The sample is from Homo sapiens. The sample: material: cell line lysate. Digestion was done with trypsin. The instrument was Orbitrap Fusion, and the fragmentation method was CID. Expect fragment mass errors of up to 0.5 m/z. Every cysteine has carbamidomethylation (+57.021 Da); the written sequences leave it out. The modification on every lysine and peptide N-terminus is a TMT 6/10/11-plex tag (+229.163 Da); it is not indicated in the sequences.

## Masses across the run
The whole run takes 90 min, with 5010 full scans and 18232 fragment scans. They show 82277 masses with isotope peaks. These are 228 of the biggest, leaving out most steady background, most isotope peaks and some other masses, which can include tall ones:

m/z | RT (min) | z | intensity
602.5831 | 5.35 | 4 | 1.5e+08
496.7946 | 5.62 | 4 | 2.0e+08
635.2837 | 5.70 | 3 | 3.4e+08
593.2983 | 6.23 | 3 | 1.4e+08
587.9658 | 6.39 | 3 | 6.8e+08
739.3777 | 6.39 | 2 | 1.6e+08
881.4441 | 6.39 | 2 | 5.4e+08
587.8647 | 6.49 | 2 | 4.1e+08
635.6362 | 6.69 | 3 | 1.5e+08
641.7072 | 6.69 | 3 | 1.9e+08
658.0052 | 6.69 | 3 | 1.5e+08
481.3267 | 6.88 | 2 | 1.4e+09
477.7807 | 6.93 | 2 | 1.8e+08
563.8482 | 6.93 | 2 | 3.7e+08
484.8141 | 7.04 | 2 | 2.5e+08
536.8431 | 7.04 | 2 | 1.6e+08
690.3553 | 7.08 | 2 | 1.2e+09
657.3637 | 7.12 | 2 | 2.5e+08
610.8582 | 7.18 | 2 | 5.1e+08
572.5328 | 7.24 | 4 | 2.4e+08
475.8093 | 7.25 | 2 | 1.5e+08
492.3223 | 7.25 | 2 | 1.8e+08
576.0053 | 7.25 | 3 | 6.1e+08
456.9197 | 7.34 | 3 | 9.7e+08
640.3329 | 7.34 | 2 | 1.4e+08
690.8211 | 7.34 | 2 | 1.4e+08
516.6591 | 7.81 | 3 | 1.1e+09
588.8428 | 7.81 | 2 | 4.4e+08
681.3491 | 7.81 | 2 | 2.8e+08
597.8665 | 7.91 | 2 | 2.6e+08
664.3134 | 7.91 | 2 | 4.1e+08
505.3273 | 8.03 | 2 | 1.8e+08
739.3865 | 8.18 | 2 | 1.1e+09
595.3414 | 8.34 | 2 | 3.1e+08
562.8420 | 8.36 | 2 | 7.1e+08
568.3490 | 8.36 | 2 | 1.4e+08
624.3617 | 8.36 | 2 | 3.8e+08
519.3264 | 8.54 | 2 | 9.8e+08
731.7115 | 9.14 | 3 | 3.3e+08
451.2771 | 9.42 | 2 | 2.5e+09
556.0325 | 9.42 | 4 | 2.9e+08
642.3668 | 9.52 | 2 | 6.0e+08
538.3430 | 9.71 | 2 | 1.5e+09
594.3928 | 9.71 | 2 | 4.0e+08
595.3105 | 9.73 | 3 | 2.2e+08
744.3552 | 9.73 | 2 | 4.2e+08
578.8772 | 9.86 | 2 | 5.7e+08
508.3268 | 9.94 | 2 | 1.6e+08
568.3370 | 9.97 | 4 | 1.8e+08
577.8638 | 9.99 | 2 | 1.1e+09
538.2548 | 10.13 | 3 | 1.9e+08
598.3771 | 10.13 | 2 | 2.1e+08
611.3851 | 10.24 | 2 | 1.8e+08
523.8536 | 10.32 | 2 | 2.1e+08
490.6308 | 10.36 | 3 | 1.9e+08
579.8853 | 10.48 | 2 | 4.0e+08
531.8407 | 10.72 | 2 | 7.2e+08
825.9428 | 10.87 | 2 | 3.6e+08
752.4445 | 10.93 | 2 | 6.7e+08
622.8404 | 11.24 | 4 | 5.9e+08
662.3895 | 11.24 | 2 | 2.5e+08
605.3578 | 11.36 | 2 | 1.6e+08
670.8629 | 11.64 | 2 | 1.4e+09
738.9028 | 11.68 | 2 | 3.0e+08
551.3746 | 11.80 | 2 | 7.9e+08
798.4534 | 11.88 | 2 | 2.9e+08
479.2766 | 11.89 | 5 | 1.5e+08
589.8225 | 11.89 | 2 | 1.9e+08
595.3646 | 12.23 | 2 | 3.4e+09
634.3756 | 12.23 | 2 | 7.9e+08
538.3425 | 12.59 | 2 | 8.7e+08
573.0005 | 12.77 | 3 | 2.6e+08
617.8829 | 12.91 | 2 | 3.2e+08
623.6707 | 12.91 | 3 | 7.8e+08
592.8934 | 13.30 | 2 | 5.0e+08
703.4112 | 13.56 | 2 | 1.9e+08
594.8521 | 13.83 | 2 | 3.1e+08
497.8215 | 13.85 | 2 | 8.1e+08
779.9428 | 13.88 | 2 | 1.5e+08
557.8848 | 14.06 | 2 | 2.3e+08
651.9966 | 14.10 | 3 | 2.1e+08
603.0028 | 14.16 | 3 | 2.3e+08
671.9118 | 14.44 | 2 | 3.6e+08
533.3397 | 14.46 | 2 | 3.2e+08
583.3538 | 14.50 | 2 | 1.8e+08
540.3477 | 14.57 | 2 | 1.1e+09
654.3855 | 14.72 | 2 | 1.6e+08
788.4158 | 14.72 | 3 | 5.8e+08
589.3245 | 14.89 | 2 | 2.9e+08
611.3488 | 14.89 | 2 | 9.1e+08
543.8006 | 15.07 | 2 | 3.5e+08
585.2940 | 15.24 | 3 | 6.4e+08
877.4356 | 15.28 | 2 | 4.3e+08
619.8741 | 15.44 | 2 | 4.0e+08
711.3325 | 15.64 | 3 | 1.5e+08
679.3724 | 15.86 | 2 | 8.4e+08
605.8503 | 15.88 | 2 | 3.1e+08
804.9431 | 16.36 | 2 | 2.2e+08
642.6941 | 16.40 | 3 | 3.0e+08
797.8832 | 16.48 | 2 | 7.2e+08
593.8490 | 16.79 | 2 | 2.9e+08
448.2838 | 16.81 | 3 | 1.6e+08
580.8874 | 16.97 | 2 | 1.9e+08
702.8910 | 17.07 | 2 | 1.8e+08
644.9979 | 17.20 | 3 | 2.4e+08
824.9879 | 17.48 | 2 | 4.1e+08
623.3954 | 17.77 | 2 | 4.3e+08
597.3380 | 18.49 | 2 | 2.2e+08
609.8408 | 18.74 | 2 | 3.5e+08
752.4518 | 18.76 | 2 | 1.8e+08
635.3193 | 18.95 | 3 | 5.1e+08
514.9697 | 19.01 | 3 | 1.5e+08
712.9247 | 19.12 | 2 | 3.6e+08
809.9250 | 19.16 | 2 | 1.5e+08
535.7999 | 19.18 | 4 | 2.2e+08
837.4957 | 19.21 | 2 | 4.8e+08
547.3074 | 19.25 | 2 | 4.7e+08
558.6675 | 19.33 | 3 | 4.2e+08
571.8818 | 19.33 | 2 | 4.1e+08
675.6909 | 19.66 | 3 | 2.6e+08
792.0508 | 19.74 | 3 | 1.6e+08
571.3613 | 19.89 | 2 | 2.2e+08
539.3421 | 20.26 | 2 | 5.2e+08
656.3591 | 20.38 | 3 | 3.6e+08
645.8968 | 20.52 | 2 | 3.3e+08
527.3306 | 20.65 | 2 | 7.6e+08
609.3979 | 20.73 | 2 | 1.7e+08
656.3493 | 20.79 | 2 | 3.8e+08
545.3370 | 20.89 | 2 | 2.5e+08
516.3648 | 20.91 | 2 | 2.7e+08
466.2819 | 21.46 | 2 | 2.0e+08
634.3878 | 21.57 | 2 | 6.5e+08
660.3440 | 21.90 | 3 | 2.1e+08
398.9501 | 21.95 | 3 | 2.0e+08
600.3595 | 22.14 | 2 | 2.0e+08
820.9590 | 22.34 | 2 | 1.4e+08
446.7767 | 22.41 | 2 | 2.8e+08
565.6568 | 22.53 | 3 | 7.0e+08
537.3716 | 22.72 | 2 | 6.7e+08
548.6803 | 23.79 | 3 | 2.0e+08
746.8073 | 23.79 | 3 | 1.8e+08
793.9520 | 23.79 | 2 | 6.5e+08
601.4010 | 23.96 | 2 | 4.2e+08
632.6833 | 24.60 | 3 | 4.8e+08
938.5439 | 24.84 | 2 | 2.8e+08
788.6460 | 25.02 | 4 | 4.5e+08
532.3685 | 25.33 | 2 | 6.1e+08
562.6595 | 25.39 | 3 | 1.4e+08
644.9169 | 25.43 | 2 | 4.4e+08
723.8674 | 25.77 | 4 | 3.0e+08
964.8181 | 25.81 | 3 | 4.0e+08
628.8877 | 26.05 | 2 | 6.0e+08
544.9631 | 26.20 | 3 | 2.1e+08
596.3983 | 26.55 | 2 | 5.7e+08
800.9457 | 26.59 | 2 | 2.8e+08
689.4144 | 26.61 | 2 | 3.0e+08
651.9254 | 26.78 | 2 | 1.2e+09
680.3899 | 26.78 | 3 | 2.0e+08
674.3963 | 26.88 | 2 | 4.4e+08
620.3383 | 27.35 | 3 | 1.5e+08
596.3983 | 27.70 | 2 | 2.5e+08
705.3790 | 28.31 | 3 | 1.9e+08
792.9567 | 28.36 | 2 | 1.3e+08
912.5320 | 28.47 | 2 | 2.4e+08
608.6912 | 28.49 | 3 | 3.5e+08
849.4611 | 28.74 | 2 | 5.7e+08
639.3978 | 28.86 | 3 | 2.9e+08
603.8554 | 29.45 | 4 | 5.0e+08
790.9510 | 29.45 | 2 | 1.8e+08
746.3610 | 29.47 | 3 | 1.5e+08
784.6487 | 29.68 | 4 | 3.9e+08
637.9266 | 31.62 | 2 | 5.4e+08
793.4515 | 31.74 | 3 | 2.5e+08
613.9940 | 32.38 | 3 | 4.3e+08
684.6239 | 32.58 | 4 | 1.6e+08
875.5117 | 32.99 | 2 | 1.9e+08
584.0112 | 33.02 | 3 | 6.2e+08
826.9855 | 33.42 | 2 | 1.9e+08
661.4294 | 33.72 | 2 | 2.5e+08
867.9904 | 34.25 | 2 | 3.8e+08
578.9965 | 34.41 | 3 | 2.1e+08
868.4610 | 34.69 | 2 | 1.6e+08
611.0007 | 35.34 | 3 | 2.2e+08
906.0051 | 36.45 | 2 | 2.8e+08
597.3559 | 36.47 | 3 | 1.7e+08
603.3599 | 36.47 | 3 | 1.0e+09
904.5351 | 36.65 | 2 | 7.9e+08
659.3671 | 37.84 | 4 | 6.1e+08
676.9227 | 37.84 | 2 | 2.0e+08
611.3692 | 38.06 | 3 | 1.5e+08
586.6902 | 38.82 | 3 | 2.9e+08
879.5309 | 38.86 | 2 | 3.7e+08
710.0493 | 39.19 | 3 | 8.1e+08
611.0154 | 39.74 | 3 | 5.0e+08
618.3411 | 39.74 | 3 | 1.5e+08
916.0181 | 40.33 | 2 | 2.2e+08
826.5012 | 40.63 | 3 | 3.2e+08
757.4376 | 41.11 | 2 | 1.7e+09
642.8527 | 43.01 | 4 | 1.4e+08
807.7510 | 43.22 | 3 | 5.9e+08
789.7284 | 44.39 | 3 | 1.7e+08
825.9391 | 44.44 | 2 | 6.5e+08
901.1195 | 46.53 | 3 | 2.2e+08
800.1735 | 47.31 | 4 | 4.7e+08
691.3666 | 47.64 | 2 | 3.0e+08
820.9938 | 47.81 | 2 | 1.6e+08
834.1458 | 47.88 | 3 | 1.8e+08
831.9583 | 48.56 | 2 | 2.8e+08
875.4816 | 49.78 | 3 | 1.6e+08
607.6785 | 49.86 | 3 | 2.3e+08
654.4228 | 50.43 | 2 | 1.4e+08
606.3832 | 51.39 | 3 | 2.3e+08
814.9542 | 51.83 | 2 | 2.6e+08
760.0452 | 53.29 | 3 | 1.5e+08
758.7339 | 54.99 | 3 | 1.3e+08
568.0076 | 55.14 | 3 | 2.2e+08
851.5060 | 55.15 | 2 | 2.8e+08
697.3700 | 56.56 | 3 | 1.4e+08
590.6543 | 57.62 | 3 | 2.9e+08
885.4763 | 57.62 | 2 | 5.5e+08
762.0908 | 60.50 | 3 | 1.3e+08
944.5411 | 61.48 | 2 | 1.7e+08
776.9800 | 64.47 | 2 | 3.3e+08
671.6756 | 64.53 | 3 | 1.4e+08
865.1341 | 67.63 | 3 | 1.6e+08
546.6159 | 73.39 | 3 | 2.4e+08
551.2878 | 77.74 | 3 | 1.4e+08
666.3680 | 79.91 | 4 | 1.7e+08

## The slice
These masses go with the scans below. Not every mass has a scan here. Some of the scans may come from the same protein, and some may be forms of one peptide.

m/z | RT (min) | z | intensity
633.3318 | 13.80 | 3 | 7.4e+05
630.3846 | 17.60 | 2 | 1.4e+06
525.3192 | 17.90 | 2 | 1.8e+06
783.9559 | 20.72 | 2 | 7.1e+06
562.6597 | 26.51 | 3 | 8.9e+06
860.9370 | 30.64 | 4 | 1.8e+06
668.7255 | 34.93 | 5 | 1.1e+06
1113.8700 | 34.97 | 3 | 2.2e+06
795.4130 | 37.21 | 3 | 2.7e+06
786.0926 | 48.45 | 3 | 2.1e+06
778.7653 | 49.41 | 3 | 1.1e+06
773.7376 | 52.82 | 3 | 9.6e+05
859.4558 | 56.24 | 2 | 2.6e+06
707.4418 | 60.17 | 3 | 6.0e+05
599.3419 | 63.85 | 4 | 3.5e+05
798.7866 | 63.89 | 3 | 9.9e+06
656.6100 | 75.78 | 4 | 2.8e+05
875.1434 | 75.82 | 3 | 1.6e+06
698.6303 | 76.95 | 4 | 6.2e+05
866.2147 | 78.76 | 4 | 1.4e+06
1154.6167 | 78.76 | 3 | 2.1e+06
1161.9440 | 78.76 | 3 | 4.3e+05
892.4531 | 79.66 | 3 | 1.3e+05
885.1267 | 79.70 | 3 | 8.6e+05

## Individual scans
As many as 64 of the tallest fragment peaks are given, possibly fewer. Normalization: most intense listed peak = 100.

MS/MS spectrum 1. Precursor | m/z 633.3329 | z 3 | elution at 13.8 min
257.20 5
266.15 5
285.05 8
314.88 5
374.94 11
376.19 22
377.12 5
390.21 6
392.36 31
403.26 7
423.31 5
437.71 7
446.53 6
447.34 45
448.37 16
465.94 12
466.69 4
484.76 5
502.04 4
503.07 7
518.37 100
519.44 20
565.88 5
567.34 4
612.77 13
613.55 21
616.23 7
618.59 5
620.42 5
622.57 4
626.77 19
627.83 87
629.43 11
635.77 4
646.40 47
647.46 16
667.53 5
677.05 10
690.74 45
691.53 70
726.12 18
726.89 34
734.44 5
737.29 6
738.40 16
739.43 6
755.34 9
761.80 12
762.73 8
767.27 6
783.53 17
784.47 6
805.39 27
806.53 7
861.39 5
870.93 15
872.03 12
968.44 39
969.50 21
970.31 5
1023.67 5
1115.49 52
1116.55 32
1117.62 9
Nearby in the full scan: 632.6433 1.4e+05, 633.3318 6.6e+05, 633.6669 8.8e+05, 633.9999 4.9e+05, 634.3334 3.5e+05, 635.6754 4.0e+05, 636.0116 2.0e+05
Fragment annotation:
376.19  y1
447.34  y2
518.37  y3
646.40  y4
783.53  y5
392.36  y5²⁺
465.94  y6²⁺
755.34  y11²⁺
390.21  b1
734.44  b4
805.39  b5
968.44  b6
484.76  b6²⁺
1115.49  b7
626.77  b8²⁺
690.74  b9²⁺
761.80  b11²⁺
629.43  y4-NH3
377.12  y1 isotope
448.37  y2 isotope
519.44  y3 isotope
647.46  y4 isotope
784.47  y5 isotope
806.53  b5 isotope
969.50  b6 isotope
1116.55  b7 isotope
Match: CICAAYFHQAAK
Chance of being right: 99%

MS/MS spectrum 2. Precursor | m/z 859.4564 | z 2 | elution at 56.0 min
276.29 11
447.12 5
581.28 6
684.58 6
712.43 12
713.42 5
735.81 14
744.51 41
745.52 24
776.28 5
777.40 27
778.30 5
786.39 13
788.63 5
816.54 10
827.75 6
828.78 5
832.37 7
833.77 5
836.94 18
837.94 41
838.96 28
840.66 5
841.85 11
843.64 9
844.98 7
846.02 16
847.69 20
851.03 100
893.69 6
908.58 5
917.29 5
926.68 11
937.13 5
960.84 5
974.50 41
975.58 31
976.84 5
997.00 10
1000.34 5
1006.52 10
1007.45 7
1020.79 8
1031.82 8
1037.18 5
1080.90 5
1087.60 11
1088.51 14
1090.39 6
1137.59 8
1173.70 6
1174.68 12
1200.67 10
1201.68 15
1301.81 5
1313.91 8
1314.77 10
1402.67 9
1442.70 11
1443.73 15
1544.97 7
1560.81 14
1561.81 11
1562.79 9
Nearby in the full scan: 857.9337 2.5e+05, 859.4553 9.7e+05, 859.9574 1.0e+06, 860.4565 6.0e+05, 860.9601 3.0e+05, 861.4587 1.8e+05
Fragment annotation:
276.29  y2
744.51  y6
1006.52  y8
1137.59  y9
581.28  b3
712.43  b4
974.50  b6
1087.60  b7
1200.67  b8
1313.91  b9
1442.70  b10
713.42  b4 isotope
745.52  y6 isotope
975.58  b6 isotope
1007.45  y8 isotope
Match: STYMFDLLLETR
Chance of being right: 99%

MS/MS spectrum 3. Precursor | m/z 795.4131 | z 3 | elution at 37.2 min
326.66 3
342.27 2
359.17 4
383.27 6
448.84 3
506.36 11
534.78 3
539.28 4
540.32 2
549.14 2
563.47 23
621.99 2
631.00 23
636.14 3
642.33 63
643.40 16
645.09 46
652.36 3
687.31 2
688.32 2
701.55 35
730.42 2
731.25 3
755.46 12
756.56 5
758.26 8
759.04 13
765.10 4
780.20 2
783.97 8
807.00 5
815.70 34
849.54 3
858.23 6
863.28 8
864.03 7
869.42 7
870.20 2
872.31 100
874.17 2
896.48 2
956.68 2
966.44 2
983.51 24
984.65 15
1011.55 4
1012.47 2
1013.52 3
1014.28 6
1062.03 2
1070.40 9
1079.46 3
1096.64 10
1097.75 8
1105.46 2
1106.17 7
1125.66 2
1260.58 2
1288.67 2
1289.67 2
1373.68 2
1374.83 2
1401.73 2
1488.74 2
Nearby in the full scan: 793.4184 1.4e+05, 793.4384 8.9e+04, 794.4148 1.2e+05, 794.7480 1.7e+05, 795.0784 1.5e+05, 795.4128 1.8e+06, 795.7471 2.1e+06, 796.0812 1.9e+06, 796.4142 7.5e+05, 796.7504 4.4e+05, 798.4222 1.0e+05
Fragment annotation:
359.17  y3
642.33  y6
755.46  y7
869.42  y8
983.51  y9
1096.64  y10
1373.68  y13
687.31  y13²⁺
1488.74  y14
539.28  b3
652.36  b4
326.66  b4²⁺
383.27  b5²⁺
896.48  b6
448.84  b6²⁺
1011.55  b7
506.36  b7²⁺
534.78  b8²⁺
1125.66  b9
563.47  b9²⁺
1288.67  b10
645.09  b10²⁺
1401.73  b11
701.55  b11²⁺
758.26  b12²⁺
815.70  b13²⁺
872.31  b14²⁺
1013.52  b17²⁺
1070.40  b18²⁺
1105.46  b19²⁺
966.44  y9-NH3
540.32  b3 isotope
643.40  y6 isotope
756.56  y7 isotope
984.65  y9 isotope
1012.47  b7 isotope
1097.75  y10 isotope
1289.67  b10 isotope
1374.83  y13 isotope
Match: DGHLLMDGGYINNLPADIAR
Chance of being right: 99%

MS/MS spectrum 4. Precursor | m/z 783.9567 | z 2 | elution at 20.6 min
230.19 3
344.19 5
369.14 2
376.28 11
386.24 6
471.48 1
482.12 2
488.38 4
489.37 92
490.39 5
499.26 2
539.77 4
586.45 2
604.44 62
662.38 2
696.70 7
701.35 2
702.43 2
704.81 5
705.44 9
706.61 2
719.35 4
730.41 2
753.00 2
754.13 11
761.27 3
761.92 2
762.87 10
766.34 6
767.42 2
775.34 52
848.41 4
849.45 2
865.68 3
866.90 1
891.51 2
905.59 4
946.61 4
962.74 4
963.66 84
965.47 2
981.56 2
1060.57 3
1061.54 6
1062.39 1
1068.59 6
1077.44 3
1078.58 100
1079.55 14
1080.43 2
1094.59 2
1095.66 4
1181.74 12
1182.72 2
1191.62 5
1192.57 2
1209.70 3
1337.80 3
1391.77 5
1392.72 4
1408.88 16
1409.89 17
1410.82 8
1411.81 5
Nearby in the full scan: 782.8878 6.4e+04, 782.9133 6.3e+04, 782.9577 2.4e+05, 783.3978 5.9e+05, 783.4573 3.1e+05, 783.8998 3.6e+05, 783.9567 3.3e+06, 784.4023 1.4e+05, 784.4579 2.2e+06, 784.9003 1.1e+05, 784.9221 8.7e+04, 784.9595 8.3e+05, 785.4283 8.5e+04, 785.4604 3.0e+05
Fragment annotation:
376.28  y1
489.37  y2
604.44  y3
719.35  y4
905.59  y5
1068.59  y6
1181.74  y7
386.24  b1
662.38  b3
848.41  b4
963.66  b5
1078.58  b6
539.77  b6²⁺
1191.62  b7
946.61  b5-NH3
1060.57  b6-H2O
1061.54  b6-NH3
775.34  p-H2O²⁺
490.39  y2 isotope
849.45  b4 isotope
1062.39  b6-NH3 isotope
1079.55  b6 isotope
1182.72  y7 isotope
1192.57  b7 isotope
Match: RLYWDDLK
Chance of being right: 99%

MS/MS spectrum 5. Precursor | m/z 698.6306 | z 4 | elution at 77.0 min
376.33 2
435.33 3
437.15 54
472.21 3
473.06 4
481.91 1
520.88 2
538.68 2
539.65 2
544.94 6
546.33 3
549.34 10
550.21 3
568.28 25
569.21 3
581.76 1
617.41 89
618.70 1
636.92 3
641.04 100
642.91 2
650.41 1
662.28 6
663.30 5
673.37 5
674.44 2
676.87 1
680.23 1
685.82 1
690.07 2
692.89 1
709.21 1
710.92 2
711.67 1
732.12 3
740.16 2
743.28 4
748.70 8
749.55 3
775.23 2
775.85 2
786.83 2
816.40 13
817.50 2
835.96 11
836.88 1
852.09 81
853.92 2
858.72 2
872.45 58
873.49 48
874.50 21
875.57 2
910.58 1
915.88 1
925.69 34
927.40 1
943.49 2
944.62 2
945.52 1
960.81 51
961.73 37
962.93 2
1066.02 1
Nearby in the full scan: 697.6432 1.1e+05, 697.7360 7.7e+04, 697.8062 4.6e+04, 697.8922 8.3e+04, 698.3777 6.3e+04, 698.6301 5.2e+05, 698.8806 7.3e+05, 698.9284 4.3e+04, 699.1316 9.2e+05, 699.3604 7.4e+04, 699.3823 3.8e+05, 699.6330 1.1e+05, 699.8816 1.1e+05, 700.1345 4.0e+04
Fragment annotation:
435.33  y3
549.34  y4
662.28  y5
872.45  y7
943.49  y8
472.21  y8²⁺
816.40  b6
732.12  b11²⁺
960.81  b16²⁺
550.21  y4 isotope
817.50  b6 isotope
944.62  y8 isotope
Match: DETGAIFIDRDPAAFAPILNFLR
Chance of being right: 99%

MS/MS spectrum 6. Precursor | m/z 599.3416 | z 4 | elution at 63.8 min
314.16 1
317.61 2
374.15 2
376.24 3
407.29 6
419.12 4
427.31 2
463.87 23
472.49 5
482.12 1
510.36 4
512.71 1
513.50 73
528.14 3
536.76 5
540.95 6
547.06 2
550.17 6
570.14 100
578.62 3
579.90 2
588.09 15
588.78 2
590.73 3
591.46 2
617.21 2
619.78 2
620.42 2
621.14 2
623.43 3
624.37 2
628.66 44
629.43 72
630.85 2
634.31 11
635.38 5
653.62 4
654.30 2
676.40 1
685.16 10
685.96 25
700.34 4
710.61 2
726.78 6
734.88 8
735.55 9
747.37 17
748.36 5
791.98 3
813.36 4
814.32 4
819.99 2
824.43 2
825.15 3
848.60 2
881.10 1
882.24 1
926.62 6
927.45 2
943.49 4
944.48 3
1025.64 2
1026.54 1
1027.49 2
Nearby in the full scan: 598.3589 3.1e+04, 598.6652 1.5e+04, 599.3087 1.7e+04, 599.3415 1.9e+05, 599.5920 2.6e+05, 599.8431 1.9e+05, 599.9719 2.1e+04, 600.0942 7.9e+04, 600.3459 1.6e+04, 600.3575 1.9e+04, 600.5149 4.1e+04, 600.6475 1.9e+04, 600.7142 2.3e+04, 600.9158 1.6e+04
Fragment annotation:
419.12  y3
634.31  y5
317.61  y5²⁺
747.37  y6
374.15  y6²⁺
943.49  y8
628.66  y11²⁺
685.16  y12²⁺
734.88  y13²⁺
700.34  b4
926.62  b6
463.87  b6²⁺
513.50  b7²⁺
570.14  b8²⁺
635.38  y5 isotope
748.36  y6 isotope
927.45  b6 isotope
944.48  y8 isotope
Match: EELVLLVLGQQPVISQEDR
Chance of being right: 99%

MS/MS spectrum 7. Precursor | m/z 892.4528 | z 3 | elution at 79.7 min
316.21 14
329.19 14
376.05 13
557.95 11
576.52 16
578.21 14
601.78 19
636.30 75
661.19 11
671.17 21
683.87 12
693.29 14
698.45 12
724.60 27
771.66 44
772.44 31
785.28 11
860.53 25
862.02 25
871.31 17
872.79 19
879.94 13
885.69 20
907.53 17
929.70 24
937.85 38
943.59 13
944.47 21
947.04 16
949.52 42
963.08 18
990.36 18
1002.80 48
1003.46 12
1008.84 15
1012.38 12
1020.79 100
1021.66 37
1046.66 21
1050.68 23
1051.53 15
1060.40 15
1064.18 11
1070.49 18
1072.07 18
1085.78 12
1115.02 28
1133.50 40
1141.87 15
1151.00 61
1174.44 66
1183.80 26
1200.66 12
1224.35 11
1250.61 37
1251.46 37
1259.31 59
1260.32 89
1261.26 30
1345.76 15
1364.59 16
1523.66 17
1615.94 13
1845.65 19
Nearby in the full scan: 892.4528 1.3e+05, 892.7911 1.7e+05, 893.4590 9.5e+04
Fragment annotation:
636.30  y3
1050.68  y7
771.66  y11²⁺
872.79  y13²⁺
1002.80  y15²⁺
1060.40  y16²⁺
1174.44  y18²⁺
329.19  b1
671.17  b4
1133.50  b8
1345.76  b10
963.08  b15²⁺
1020.79  b16²⁺
1085.78  b17²⁺
1151.00  b18²⁺
376.05  y1 or y4²⁺
1051.53  y7 isotope
Match: VINDLFSDVLEEGELDMEK, carrying a sodium ion in place of a proton (+21.982 Da) at an undetermined site
Chance of being right: 90%

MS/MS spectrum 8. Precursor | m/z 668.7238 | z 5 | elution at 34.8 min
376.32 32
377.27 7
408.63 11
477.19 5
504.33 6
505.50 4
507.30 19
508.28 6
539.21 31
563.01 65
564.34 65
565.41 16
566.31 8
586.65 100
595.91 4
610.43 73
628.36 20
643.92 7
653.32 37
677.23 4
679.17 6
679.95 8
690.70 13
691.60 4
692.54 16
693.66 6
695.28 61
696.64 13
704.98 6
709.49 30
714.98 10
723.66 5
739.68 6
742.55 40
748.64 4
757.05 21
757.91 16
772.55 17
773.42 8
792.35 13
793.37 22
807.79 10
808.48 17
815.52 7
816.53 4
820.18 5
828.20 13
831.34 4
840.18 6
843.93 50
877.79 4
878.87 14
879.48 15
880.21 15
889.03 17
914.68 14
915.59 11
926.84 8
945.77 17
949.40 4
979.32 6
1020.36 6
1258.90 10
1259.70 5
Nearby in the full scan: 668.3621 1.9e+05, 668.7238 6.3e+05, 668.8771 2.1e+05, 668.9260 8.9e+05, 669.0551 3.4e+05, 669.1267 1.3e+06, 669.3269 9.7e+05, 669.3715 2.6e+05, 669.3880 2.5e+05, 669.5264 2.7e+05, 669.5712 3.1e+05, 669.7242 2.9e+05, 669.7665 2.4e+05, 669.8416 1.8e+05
Fragment annotation:
376.32  y1
507.30  y2
564.34  y3
692.54  y10²⁺
757.05  y11²⁺
792.35  y12²⁺
828.20  y13²⁺
628.36  b3
586.65  b8²⁺
643.92  b9²⁺
714.98  b11²⁺
772.55  b12²⁺
807.79  b13²⁺
878.87  b15²⁺
914.68  b16²⁺
1258.90  b22²⁺
610.43  b3-H2O
377.27  y1 isotope
508.28  y2 isotope
565.41  y3 isotope
Match: LREEEVDADAADAAAAEEEDGEFLGMK
Chance of being right: 99%

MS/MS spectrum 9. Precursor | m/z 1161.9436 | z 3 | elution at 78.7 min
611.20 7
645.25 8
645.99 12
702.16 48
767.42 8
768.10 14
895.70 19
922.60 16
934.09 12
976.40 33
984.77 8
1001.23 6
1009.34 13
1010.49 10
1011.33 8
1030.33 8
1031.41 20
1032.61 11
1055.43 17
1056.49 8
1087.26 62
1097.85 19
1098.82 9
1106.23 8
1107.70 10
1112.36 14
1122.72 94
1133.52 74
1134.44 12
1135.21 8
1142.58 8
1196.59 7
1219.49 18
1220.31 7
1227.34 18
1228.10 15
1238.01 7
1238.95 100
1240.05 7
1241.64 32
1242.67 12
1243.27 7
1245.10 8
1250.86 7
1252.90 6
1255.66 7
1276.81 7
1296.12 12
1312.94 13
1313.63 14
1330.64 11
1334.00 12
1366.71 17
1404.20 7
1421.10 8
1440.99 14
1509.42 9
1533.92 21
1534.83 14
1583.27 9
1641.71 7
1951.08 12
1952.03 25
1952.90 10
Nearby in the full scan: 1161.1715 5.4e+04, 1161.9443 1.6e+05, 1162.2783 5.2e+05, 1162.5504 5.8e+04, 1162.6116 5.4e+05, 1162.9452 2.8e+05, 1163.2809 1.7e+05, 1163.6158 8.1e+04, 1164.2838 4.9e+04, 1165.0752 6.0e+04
Fragment annotation:
1031.41  y10
1241.64  y12
1951.08  y20
895.70  b6
1107.70  b8
611.20  b9²⁺
1421.10  b11
1533.92  b12
767.42  b12²⁺
922.60  b15²⁺
1030.33  b18²⁺
1227.34  b22²⁺
1440.99  b27²⁺
1242.67  y12 isotope
1534.83  b12 isotope
Match: SHIQSLPDLSLLPNVTGGLAPLPSAGDLFSTD + a sodium ion in place of a proton (+21.982 Da) (site open)
Chance of being right: 40%

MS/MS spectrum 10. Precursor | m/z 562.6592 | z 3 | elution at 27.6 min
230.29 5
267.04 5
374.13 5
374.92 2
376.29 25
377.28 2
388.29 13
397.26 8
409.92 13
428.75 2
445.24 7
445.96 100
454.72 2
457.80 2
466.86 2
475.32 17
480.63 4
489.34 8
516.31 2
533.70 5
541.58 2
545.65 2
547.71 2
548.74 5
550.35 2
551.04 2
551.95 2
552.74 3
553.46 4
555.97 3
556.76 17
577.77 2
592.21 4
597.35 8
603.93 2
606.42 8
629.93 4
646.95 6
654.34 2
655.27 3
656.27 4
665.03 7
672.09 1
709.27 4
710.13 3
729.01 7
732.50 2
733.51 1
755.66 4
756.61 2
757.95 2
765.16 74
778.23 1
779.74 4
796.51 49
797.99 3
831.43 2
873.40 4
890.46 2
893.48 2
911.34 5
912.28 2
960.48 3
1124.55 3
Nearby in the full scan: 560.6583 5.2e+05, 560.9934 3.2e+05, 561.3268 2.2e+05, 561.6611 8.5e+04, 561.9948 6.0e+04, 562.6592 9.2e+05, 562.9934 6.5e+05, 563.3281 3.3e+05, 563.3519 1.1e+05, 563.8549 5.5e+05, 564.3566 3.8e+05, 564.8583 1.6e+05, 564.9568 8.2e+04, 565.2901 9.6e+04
Fragment annotation:
376.29  y1
475.32  y2
796.51  y5
388.29  b4²⁺
890.46  b5
445.96  b5²⁺
489.34  b6²⁺
1124.55  b7
606.42  b8²⁺
960.48  b6-NH3
597.35  b8-H2O²⁺
556.76  p-H2O³⁺
Match: FRIEDSFSVK
Chance of being right: 99%

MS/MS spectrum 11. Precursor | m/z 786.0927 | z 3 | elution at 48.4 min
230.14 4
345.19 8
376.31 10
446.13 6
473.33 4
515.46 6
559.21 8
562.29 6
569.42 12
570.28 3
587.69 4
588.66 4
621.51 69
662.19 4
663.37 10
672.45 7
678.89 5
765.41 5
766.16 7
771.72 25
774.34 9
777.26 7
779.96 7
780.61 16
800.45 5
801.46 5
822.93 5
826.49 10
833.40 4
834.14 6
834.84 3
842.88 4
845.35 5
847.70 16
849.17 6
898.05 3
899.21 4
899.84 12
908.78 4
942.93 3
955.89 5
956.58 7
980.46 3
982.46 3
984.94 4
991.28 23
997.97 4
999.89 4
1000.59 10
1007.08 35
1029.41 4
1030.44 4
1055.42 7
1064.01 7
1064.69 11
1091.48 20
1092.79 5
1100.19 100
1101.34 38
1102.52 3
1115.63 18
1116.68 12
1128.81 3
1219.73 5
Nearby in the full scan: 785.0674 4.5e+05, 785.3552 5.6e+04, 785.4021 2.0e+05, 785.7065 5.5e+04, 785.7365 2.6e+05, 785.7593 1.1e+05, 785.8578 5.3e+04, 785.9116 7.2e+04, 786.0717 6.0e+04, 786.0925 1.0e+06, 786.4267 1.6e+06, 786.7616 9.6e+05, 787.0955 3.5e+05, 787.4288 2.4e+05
Fragment annotation:
376.31  y1
562.29  y3
663.37  y4
1029.41  y7
621.51  y9²⁺
678.89  y10²⁺
842.88  y13²⁺
899.84  y14²⁺
345.19  b1
672.45  b4
800.45  b5
1000.59  b7
1115.63  b8
771.72  b12²⁺
847.70  b13²⁺
898.05  b14²⁺
991.28  b16²⁺
1116.68  b8 isotope
Match: DTILQTVDLVSQETGEK and a sodium ion in place of a proton (+21.982 Da), position not fixed by the fragments
Chance of being right: 90%

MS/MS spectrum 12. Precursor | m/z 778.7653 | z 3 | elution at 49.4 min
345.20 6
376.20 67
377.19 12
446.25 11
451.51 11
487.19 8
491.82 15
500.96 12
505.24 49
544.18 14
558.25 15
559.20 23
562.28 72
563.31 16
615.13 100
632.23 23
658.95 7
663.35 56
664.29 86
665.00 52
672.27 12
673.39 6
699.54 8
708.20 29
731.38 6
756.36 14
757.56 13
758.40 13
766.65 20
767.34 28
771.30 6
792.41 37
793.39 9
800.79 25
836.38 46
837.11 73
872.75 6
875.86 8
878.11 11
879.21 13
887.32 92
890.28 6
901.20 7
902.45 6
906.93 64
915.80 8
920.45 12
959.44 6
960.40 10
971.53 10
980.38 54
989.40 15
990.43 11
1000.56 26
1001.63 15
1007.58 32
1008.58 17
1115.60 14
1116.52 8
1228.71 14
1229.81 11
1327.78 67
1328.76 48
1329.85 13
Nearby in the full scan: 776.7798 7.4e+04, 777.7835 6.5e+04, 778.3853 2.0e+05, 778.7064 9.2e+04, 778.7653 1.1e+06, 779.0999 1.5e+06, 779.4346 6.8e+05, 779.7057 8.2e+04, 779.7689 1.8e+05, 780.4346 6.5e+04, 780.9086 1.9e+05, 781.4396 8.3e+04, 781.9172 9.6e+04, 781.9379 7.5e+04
Against scan 11, this peptide measures about 21.98 Da lighter. Recurring here: scan 11's b1, b4, b7, b8, y1, y3 and y4. Shifted by that mass, divided by the ion's charge: scan 11's b13²⁺ to 836.38, b14²⁺ to 887.32, b16²⁺ to 980.38, y7 to 1007.58.
Fragment annotation:
376.20  y1
505.24  y2
562.28  y3
663.35  y4
792.41  y5
920.45  y6
1007.58  y7
345.20  b1
446.25  b2
559.20  b3
672.27  b4
1000.56  b7
500.96  b7²⁺
1115.60  b8
558.25  b8²⁺
1228.71  b9
615.13  b9²⁺
1327.78  b10
664.29  b10²⁺
836.38  b13²⁺
887.32  b14²⁺
915.80  b15²⁺
980.38  b16²⁺
487.19  y2-H2O
902.45  y6-H2O
989.40  y7-H2O
658.95  y10-H2O²⁺
878.11  b14-H2O²⁺
377.19  y1 isotope
563.31  y3 isotope
673.39  b4 isotope
793.39  y5 isotope
1001.63  b7 isotope
1008.58  y7 isotope
1116.52  b8 isotope
1229.81  b9 isotope
1328.76  b10 isotope
Match: DTILQTVDLVSQETGEK
Chance of being right: 99%

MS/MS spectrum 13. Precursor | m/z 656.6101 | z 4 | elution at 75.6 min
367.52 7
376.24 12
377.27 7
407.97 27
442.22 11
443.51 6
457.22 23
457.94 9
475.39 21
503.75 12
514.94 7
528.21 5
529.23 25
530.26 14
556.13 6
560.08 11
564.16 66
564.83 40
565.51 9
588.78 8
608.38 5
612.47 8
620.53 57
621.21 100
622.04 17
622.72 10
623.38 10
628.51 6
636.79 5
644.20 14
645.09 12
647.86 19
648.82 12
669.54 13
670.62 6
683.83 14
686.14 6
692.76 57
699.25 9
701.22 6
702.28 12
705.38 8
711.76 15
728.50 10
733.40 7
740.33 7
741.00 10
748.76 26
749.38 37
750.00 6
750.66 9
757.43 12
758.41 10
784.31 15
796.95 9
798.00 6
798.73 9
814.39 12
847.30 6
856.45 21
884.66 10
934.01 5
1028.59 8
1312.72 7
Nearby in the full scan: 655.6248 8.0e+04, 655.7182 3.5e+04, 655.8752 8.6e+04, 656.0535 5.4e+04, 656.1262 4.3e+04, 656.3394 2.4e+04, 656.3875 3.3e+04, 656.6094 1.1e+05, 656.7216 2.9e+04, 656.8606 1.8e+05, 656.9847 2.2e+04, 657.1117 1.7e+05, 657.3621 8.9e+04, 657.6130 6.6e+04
Fragment annotation:
442.22  y4
529.23  y5
644.20  y6
757.43  y7
856.45  y8
608.38  y11²⁺
1312.72  y12
692.76  y13²⁺
749.38  y14²⁺
798.73  y15²⁺
701.22  b5
814.39  b6
1028.59  b8
884.66  b15²⁺
934.01  b16²⁺
Match: DDAVALVDVIAPPDFVLDSPIGR
Chance of being right: 99%

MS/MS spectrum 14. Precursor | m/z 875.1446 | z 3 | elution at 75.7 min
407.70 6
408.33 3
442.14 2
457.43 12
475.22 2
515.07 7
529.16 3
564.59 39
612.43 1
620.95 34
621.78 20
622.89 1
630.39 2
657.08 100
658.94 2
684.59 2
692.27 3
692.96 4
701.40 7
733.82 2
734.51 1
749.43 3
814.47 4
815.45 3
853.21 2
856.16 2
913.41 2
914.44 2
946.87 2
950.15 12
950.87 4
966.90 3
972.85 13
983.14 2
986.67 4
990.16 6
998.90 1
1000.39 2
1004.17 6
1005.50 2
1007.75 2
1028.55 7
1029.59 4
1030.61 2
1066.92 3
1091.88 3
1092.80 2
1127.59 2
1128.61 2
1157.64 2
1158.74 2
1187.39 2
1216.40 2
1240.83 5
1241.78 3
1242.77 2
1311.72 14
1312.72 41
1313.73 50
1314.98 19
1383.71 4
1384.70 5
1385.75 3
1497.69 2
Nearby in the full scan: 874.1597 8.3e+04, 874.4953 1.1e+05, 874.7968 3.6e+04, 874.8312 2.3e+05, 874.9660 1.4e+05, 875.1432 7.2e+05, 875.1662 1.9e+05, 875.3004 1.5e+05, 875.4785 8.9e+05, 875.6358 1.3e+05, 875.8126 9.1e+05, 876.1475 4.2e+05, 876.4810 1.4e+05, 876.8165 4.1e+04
The same neutral mass as scan 13, in a different charge state and at about the same time. The peaks in common include that scan's b5, b6, b8 and y12.
Fragment annotation:
1312.72  y12
657.08  y12²⁺
1383.71  y13
630.39  b4
701.40  b5
814.47  b6
457.43  b7²⁺
1028.55  b8
1127.59  b9
564.59  b9²⁺
1240.83  b10
620.95  b10²⁺
1311.72  b11
815.45  b6 isotope
1029.59  b8 isotope
1241.78  b10 isotope
Match: DDAVALVDVIAPPDFVLDSPIGR
Chance of being right: 99%

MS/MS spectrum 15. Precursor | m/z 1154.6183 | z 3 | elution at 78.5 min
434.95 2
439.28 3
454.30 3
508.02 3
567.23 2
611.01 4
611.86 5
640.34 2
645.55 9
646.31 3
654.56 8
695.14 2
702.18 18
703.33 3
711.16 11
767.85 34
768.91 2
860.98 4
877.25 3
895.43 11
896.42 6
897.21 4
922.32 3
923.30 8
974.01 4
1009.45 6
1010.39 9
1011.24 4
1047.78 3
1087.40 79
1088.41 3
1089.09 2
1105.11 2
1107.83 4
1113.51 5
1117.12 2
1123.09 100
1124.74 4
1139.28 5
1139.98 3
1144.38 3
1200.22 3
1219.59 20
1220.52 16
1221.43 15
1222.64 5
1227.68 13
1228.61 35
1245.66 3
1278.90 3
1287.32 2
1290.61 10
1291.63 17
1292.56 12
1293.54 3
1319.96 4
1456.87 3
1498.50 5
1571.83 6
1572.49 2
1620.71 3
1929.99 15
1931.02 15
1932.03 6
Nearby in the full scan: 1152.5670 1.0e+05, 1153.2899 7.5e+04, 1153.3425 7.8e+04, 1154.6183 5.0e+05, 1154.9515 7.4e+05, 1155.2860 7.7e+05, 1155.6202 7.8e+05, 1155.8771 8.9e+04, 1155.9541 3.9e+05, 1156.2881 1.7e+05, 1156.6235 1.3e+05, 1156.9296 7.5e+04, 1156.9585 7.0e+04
Fragment annotation:
1009.45  y10
1219.59  y12
1290.61  y13
454.30  b2
567.23  b3
895.43  b6
611.01  b9²⁺
654.56  b10²⁺
711.16  b11²⁺
767.85  b12²⁺
1227.68  b22²⁺
645.55  b10-H2O²⁺
896.42  b6 isotope
1220.52  y12 isotope
Match: SHIQSLPDLSLLPNVTGGLAPLPSAGDLFSTD
Chance of being right: 90%

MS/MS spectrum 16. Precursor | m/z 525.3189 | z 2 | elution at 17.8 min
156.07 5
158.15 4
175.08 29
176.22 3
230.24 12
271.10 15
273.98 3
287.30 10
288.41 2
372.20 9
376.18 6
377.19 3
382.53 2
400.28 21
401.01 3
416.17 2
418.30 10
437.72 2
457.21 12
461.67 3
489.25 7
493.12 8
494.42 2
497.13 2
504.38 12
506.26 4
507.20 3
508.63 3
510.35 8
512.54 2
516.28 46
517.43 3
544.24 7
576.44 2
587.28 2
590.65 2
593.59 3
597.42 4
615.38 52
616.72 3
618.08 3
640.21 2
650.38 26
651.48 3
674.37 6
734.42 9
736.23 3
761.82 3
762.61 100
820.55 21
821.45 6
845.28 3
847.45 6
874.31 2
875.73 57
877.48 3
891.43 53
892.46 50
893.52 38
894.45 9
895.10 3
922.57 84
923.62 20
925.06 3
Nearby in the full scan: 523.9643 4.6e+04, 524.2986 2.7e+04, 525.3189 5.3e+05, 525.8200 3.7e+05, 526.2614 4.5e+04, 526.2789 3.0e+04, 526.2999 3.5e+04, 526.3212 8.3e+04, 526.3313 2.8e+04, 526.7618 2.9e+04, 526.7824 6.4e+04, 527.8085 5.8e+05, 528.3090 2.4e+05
Fragment annotation:
175.08  y1
506.26  y4
650.38  y6
287.30  b1
400.28  b2
457.21  b3
544.24  b4
615.38  b5
762.61  b6
875.73  b7
158.15  y1-NH3
271.10  y2-NH3
418.30  y3-NH3
489.25  y4-NH3
597.42  b5-H2O
372.20  a2
734.42  a6
516.28  p-H2O²⁺
651.48  y6 isotope
Match: GLGSAFLR
Chance of being right: 99%

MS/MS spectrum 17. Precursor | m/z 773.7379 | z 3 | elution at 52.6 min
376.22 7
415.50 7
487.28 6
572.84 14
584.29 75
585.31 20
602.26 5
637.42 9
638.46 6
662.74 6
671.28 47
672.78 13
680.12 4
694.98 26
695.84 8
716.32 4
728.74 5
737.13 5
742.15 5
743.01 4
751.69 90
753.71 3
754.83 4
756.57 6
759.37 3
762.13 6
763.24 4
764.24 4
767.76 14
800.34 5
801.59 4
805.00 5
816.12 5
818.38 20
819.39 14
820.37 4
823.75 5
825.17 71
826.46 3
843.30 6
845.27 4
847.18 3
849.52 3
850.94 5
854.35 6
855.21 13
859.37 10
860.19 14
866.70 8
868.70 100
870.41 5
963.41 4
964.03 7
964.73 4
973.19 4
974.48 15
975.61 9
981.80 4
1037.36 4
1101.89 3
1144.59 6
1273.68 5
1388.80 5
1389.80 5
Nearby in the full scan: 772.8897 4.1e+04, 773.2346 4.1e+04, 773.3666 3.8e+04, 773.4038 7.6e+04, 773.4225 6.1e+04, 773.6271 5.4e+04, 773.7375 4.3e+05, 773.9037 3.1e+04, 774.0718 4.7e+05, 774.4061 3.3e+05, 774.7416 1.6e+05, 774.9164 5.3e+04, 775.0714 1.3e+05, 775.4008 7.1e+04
Fragment annotation:
376.22  y1
584.29  y3
671.28  y4
818.38  y5
860.19  y13²⁺
843.30  b5
974.48  b6
1144.59  b8
572.84  b8²⁺
1273.68  b9
637.42  b9²⁺
694.98  b10²⁺
751.69  b11²⁺
825.17  b12²⁺
868.70  b13²⁺
859.37  b13-H2O²⁺
963.41  b15-H2O²⁺
767.76  p-H2O³⁺
585.31  y3 isotope
975.61  b6 isotope
Match: EQLQDMGLEDLFSPE[-18.0106]K
Chance of being right: 55%
Runners-up: EQLQDMGLEDLFS[-18.0106]PEK (30%)
These differ only in where the modification sits.

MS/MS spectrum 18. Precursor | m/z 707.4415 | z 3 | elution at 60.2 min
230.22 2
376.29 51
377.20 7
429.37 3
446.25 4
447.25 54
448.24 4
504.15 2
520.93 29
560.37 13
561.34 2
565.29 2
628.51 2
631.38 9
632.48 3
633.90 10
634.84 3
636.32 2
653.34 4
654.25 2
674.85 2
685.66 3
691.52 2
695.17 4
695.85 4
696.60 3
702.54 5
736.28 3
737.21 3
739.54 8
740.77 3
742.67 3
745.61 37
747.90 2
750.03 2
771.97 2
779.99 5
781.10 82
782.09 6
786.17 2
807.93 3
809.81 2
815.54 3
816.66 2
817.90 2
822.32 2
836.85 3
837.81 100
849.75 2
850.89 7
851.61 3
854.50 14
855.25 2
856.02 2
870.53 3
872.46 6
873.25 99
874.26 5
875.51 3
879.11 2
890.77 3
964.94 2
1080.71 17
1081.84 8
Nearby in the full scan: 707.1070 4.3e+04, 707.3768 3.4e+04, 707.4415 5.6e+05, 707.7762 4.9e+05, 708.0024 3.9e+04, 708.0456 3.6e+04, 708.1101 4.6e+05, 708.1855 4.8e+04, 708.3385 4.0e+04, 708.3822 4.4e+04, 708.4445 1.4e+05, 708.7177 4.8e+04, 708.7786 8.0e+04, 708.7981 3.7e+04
Fragment annotation:
376.29  y1
447.25  y2
560.37  y3
631.38  y4
702.54  y5
815.54  y6
520.93  y8²⁺
633.90  y10²⁺
691.52  y11²⁺
739.54  b5
854.50  b6
1080.71  b8
653.34  b10²⁺
745.61  b12²⁺
781.10  b13²⁺
837.81  b14²⁺
873.25  b15²⁺
377.20  y1 isotope
448.24  y2 isotope
561.34  y3 isotope
632.48  y4 isotope
1081.84  b8 isotope
Match: AVLLIDPEPQIAALAK
Chance of being right: 99%

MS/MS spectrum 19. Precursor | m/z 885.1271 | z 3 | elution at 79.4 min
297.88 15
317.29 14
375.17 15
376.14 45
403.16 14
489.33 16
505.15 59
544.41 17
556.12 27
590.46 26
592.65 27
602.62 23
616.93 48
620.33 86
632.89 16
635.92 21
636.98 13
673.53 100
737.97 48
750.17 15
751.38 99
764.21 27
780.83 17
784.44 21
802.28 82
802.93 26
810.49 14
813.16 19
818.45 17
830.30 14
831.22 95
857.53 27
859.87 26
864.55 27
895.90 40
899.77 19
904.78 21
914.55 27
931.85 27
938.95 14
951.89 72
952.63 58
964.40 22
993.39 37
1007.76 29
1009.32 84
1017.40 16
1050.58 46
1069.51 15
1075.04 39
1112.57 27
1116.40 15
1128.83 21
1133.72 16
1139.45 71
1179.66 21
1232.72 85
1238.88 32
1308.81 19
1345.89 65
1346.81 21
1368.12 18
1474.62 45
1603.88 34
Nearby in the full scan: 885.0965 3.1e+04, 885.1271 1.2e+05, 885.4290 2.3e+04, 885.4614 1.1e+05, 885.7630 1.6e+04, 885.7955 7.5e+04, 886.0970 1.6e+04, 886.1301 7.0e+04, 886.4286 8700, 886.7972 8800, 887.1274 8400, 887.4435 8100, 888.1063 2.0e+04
Compared with scan 7, this peptide measures about 21.98 Da lighter. Recurring here: scan 7's b8, b10 and y7. Moved by the same mass, divided by the ion's charge: scan 7's b15²⁺ to 951.89, b16²⁺ to 1009.32, b17²⁺ to 1075.04.
Fragment annotation:
376.14  y1
505.15  y2
751.38  y4
864.55  y5
993.39  y6
1050.58  y7
1179.66  y8
590.46  y8²⁺
1308.81  y9
818.45  y12²⁺
784.44  b5
1133.72  b8
1232.72  b9
616.93  b9²⁺
1345.89  b10
673.53  b10²⁺
1474.62  b11
737.97  b11²⁺
1603.88  b12
802.28  b12²⁺
831.22  b13²⁺
895.90  b14²⁺
951.89  b15²⁺
1009.32  b16²⁺
1075.04  b17²⁺
1139.45  b18²⁺
914.55  b6-NH3
1346.81  b10 isotope
Match: VINDLFSDVLEEGELDMEK
Chance of being right: 99%

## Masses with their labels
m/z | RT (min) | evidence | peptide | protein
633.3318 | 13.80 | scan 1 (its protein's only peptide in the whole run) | CICAAYFHQAAK | DHX38 (rests on one peptide)
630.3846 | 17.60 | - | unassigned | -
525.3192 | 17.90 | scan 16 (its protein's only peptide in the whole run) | GLGSAFLR | MTG2 (rests on one peptide)
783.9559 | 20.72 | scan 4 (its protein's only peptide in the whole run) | RLYWDDLK | TFRC (rests on one peptide)
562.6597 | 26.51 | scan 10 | FRIEDSFSVK | SERPINC1 of Bos taurus, a contaminant
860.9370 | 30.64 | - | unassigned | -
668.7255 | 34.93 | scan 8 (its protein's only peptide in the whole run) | LREEEVDADAADAAAAEEEDGEFLGMK | YIPF3 (rests on one peptide)
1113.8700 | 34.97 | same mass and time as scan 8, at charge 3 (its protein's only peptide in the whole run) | LREEEVDADAADAAAAEEEDGEFLGMK | YIPF3 (rests on one peptide)
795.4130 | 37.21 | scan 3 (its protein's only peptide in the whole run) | DGHLLMDGGYINNLPADIAR | PNPLA6 (rests on one peptide)
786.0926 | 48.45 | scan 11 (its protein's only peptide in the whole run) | DTILQTVDLVSQETGEK with a sodium ion in place of a proton (+21.982 Da) (unlocalised) | SLK (rests on one peptide)
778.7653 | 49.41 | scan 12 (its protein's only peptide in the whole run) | DTILQTVDLVSQETGEK | SLK (rests on one peptide)
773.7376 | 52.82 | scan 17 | EQLQDMGLEDLFSPE[-18.0106]K (site uncertain) | SERPINC1 of Bos taurus, a contaminant
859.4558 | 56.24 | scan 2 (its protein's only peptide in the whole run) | STYMFDLLLETR | USP47 (rests on one peptide)
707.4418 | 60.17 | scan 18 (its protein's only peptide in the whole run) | AVLLIDPEPQIAALAK | NCAPD2 (rests on one peptide)
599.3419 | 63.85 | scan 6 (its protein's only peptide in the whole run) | EELVLLVLGQQPVISQEDR | RFFL (rests on one peptide)
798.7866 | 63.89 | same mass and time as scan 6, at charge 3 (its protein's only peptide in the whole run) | EELVLLVLGQQPVISQEDR | RFFL (rests on one peptide)
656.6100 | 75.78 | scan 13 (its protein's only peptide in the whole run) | DDAVALVDVIAPPDFVLDSPIGR | ACOX3 (rests on one peptide)
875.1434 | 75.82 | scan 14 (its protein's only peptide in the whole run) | DDAVALVDVIAPPDFVLDSPIGR | ACOX3 (rests on one peptide)
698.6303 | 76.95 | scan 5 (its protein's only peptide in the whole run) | DETGAIFIDRDPAAFAPILNFLR | KCTD3 (rests on one peptide)
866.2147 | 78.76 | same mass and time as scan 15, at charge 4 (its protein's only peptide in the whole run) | SHIQSLPDLSLLPNVTGGLAPLPSAGDLFSTD | RPRD1B (rests on one peptide)
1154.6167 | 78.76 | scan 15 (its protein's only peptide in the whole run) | SHIQSLPDLSLLPNVTGGLAPLPSAGDLFSTD | RPRD1B (rests on one peptide)
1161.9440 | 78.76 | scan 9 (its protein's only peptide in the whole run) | SHIQSLPDLSLLPNVTGGLAPLPSAGDLFSTD with a sodium ion in place of a proton (+21.982 Da) (unlocalised) (only a guess) | RPRD1B, if the peptide is right (rests on one peptide)
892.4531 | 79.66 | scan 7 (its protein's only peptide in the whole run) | VINDLFSDVLEEGELDMEK with a sodium ion in place of a proton (+21.982 Da) (unlocalised) | ANLN (rests on one peptide)
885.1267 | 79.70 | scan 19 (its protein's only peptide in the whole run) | VINDLFSDVLEEGELDMEK | ANLN (rests on one peptide)

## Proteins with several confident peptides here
- Scans 10 and 17: 2 peptides of Antithrombin-III (SERPINC1, P41361, Bos taurus), a common contaminant. These scans cover residues 356-381 of its 465 residues.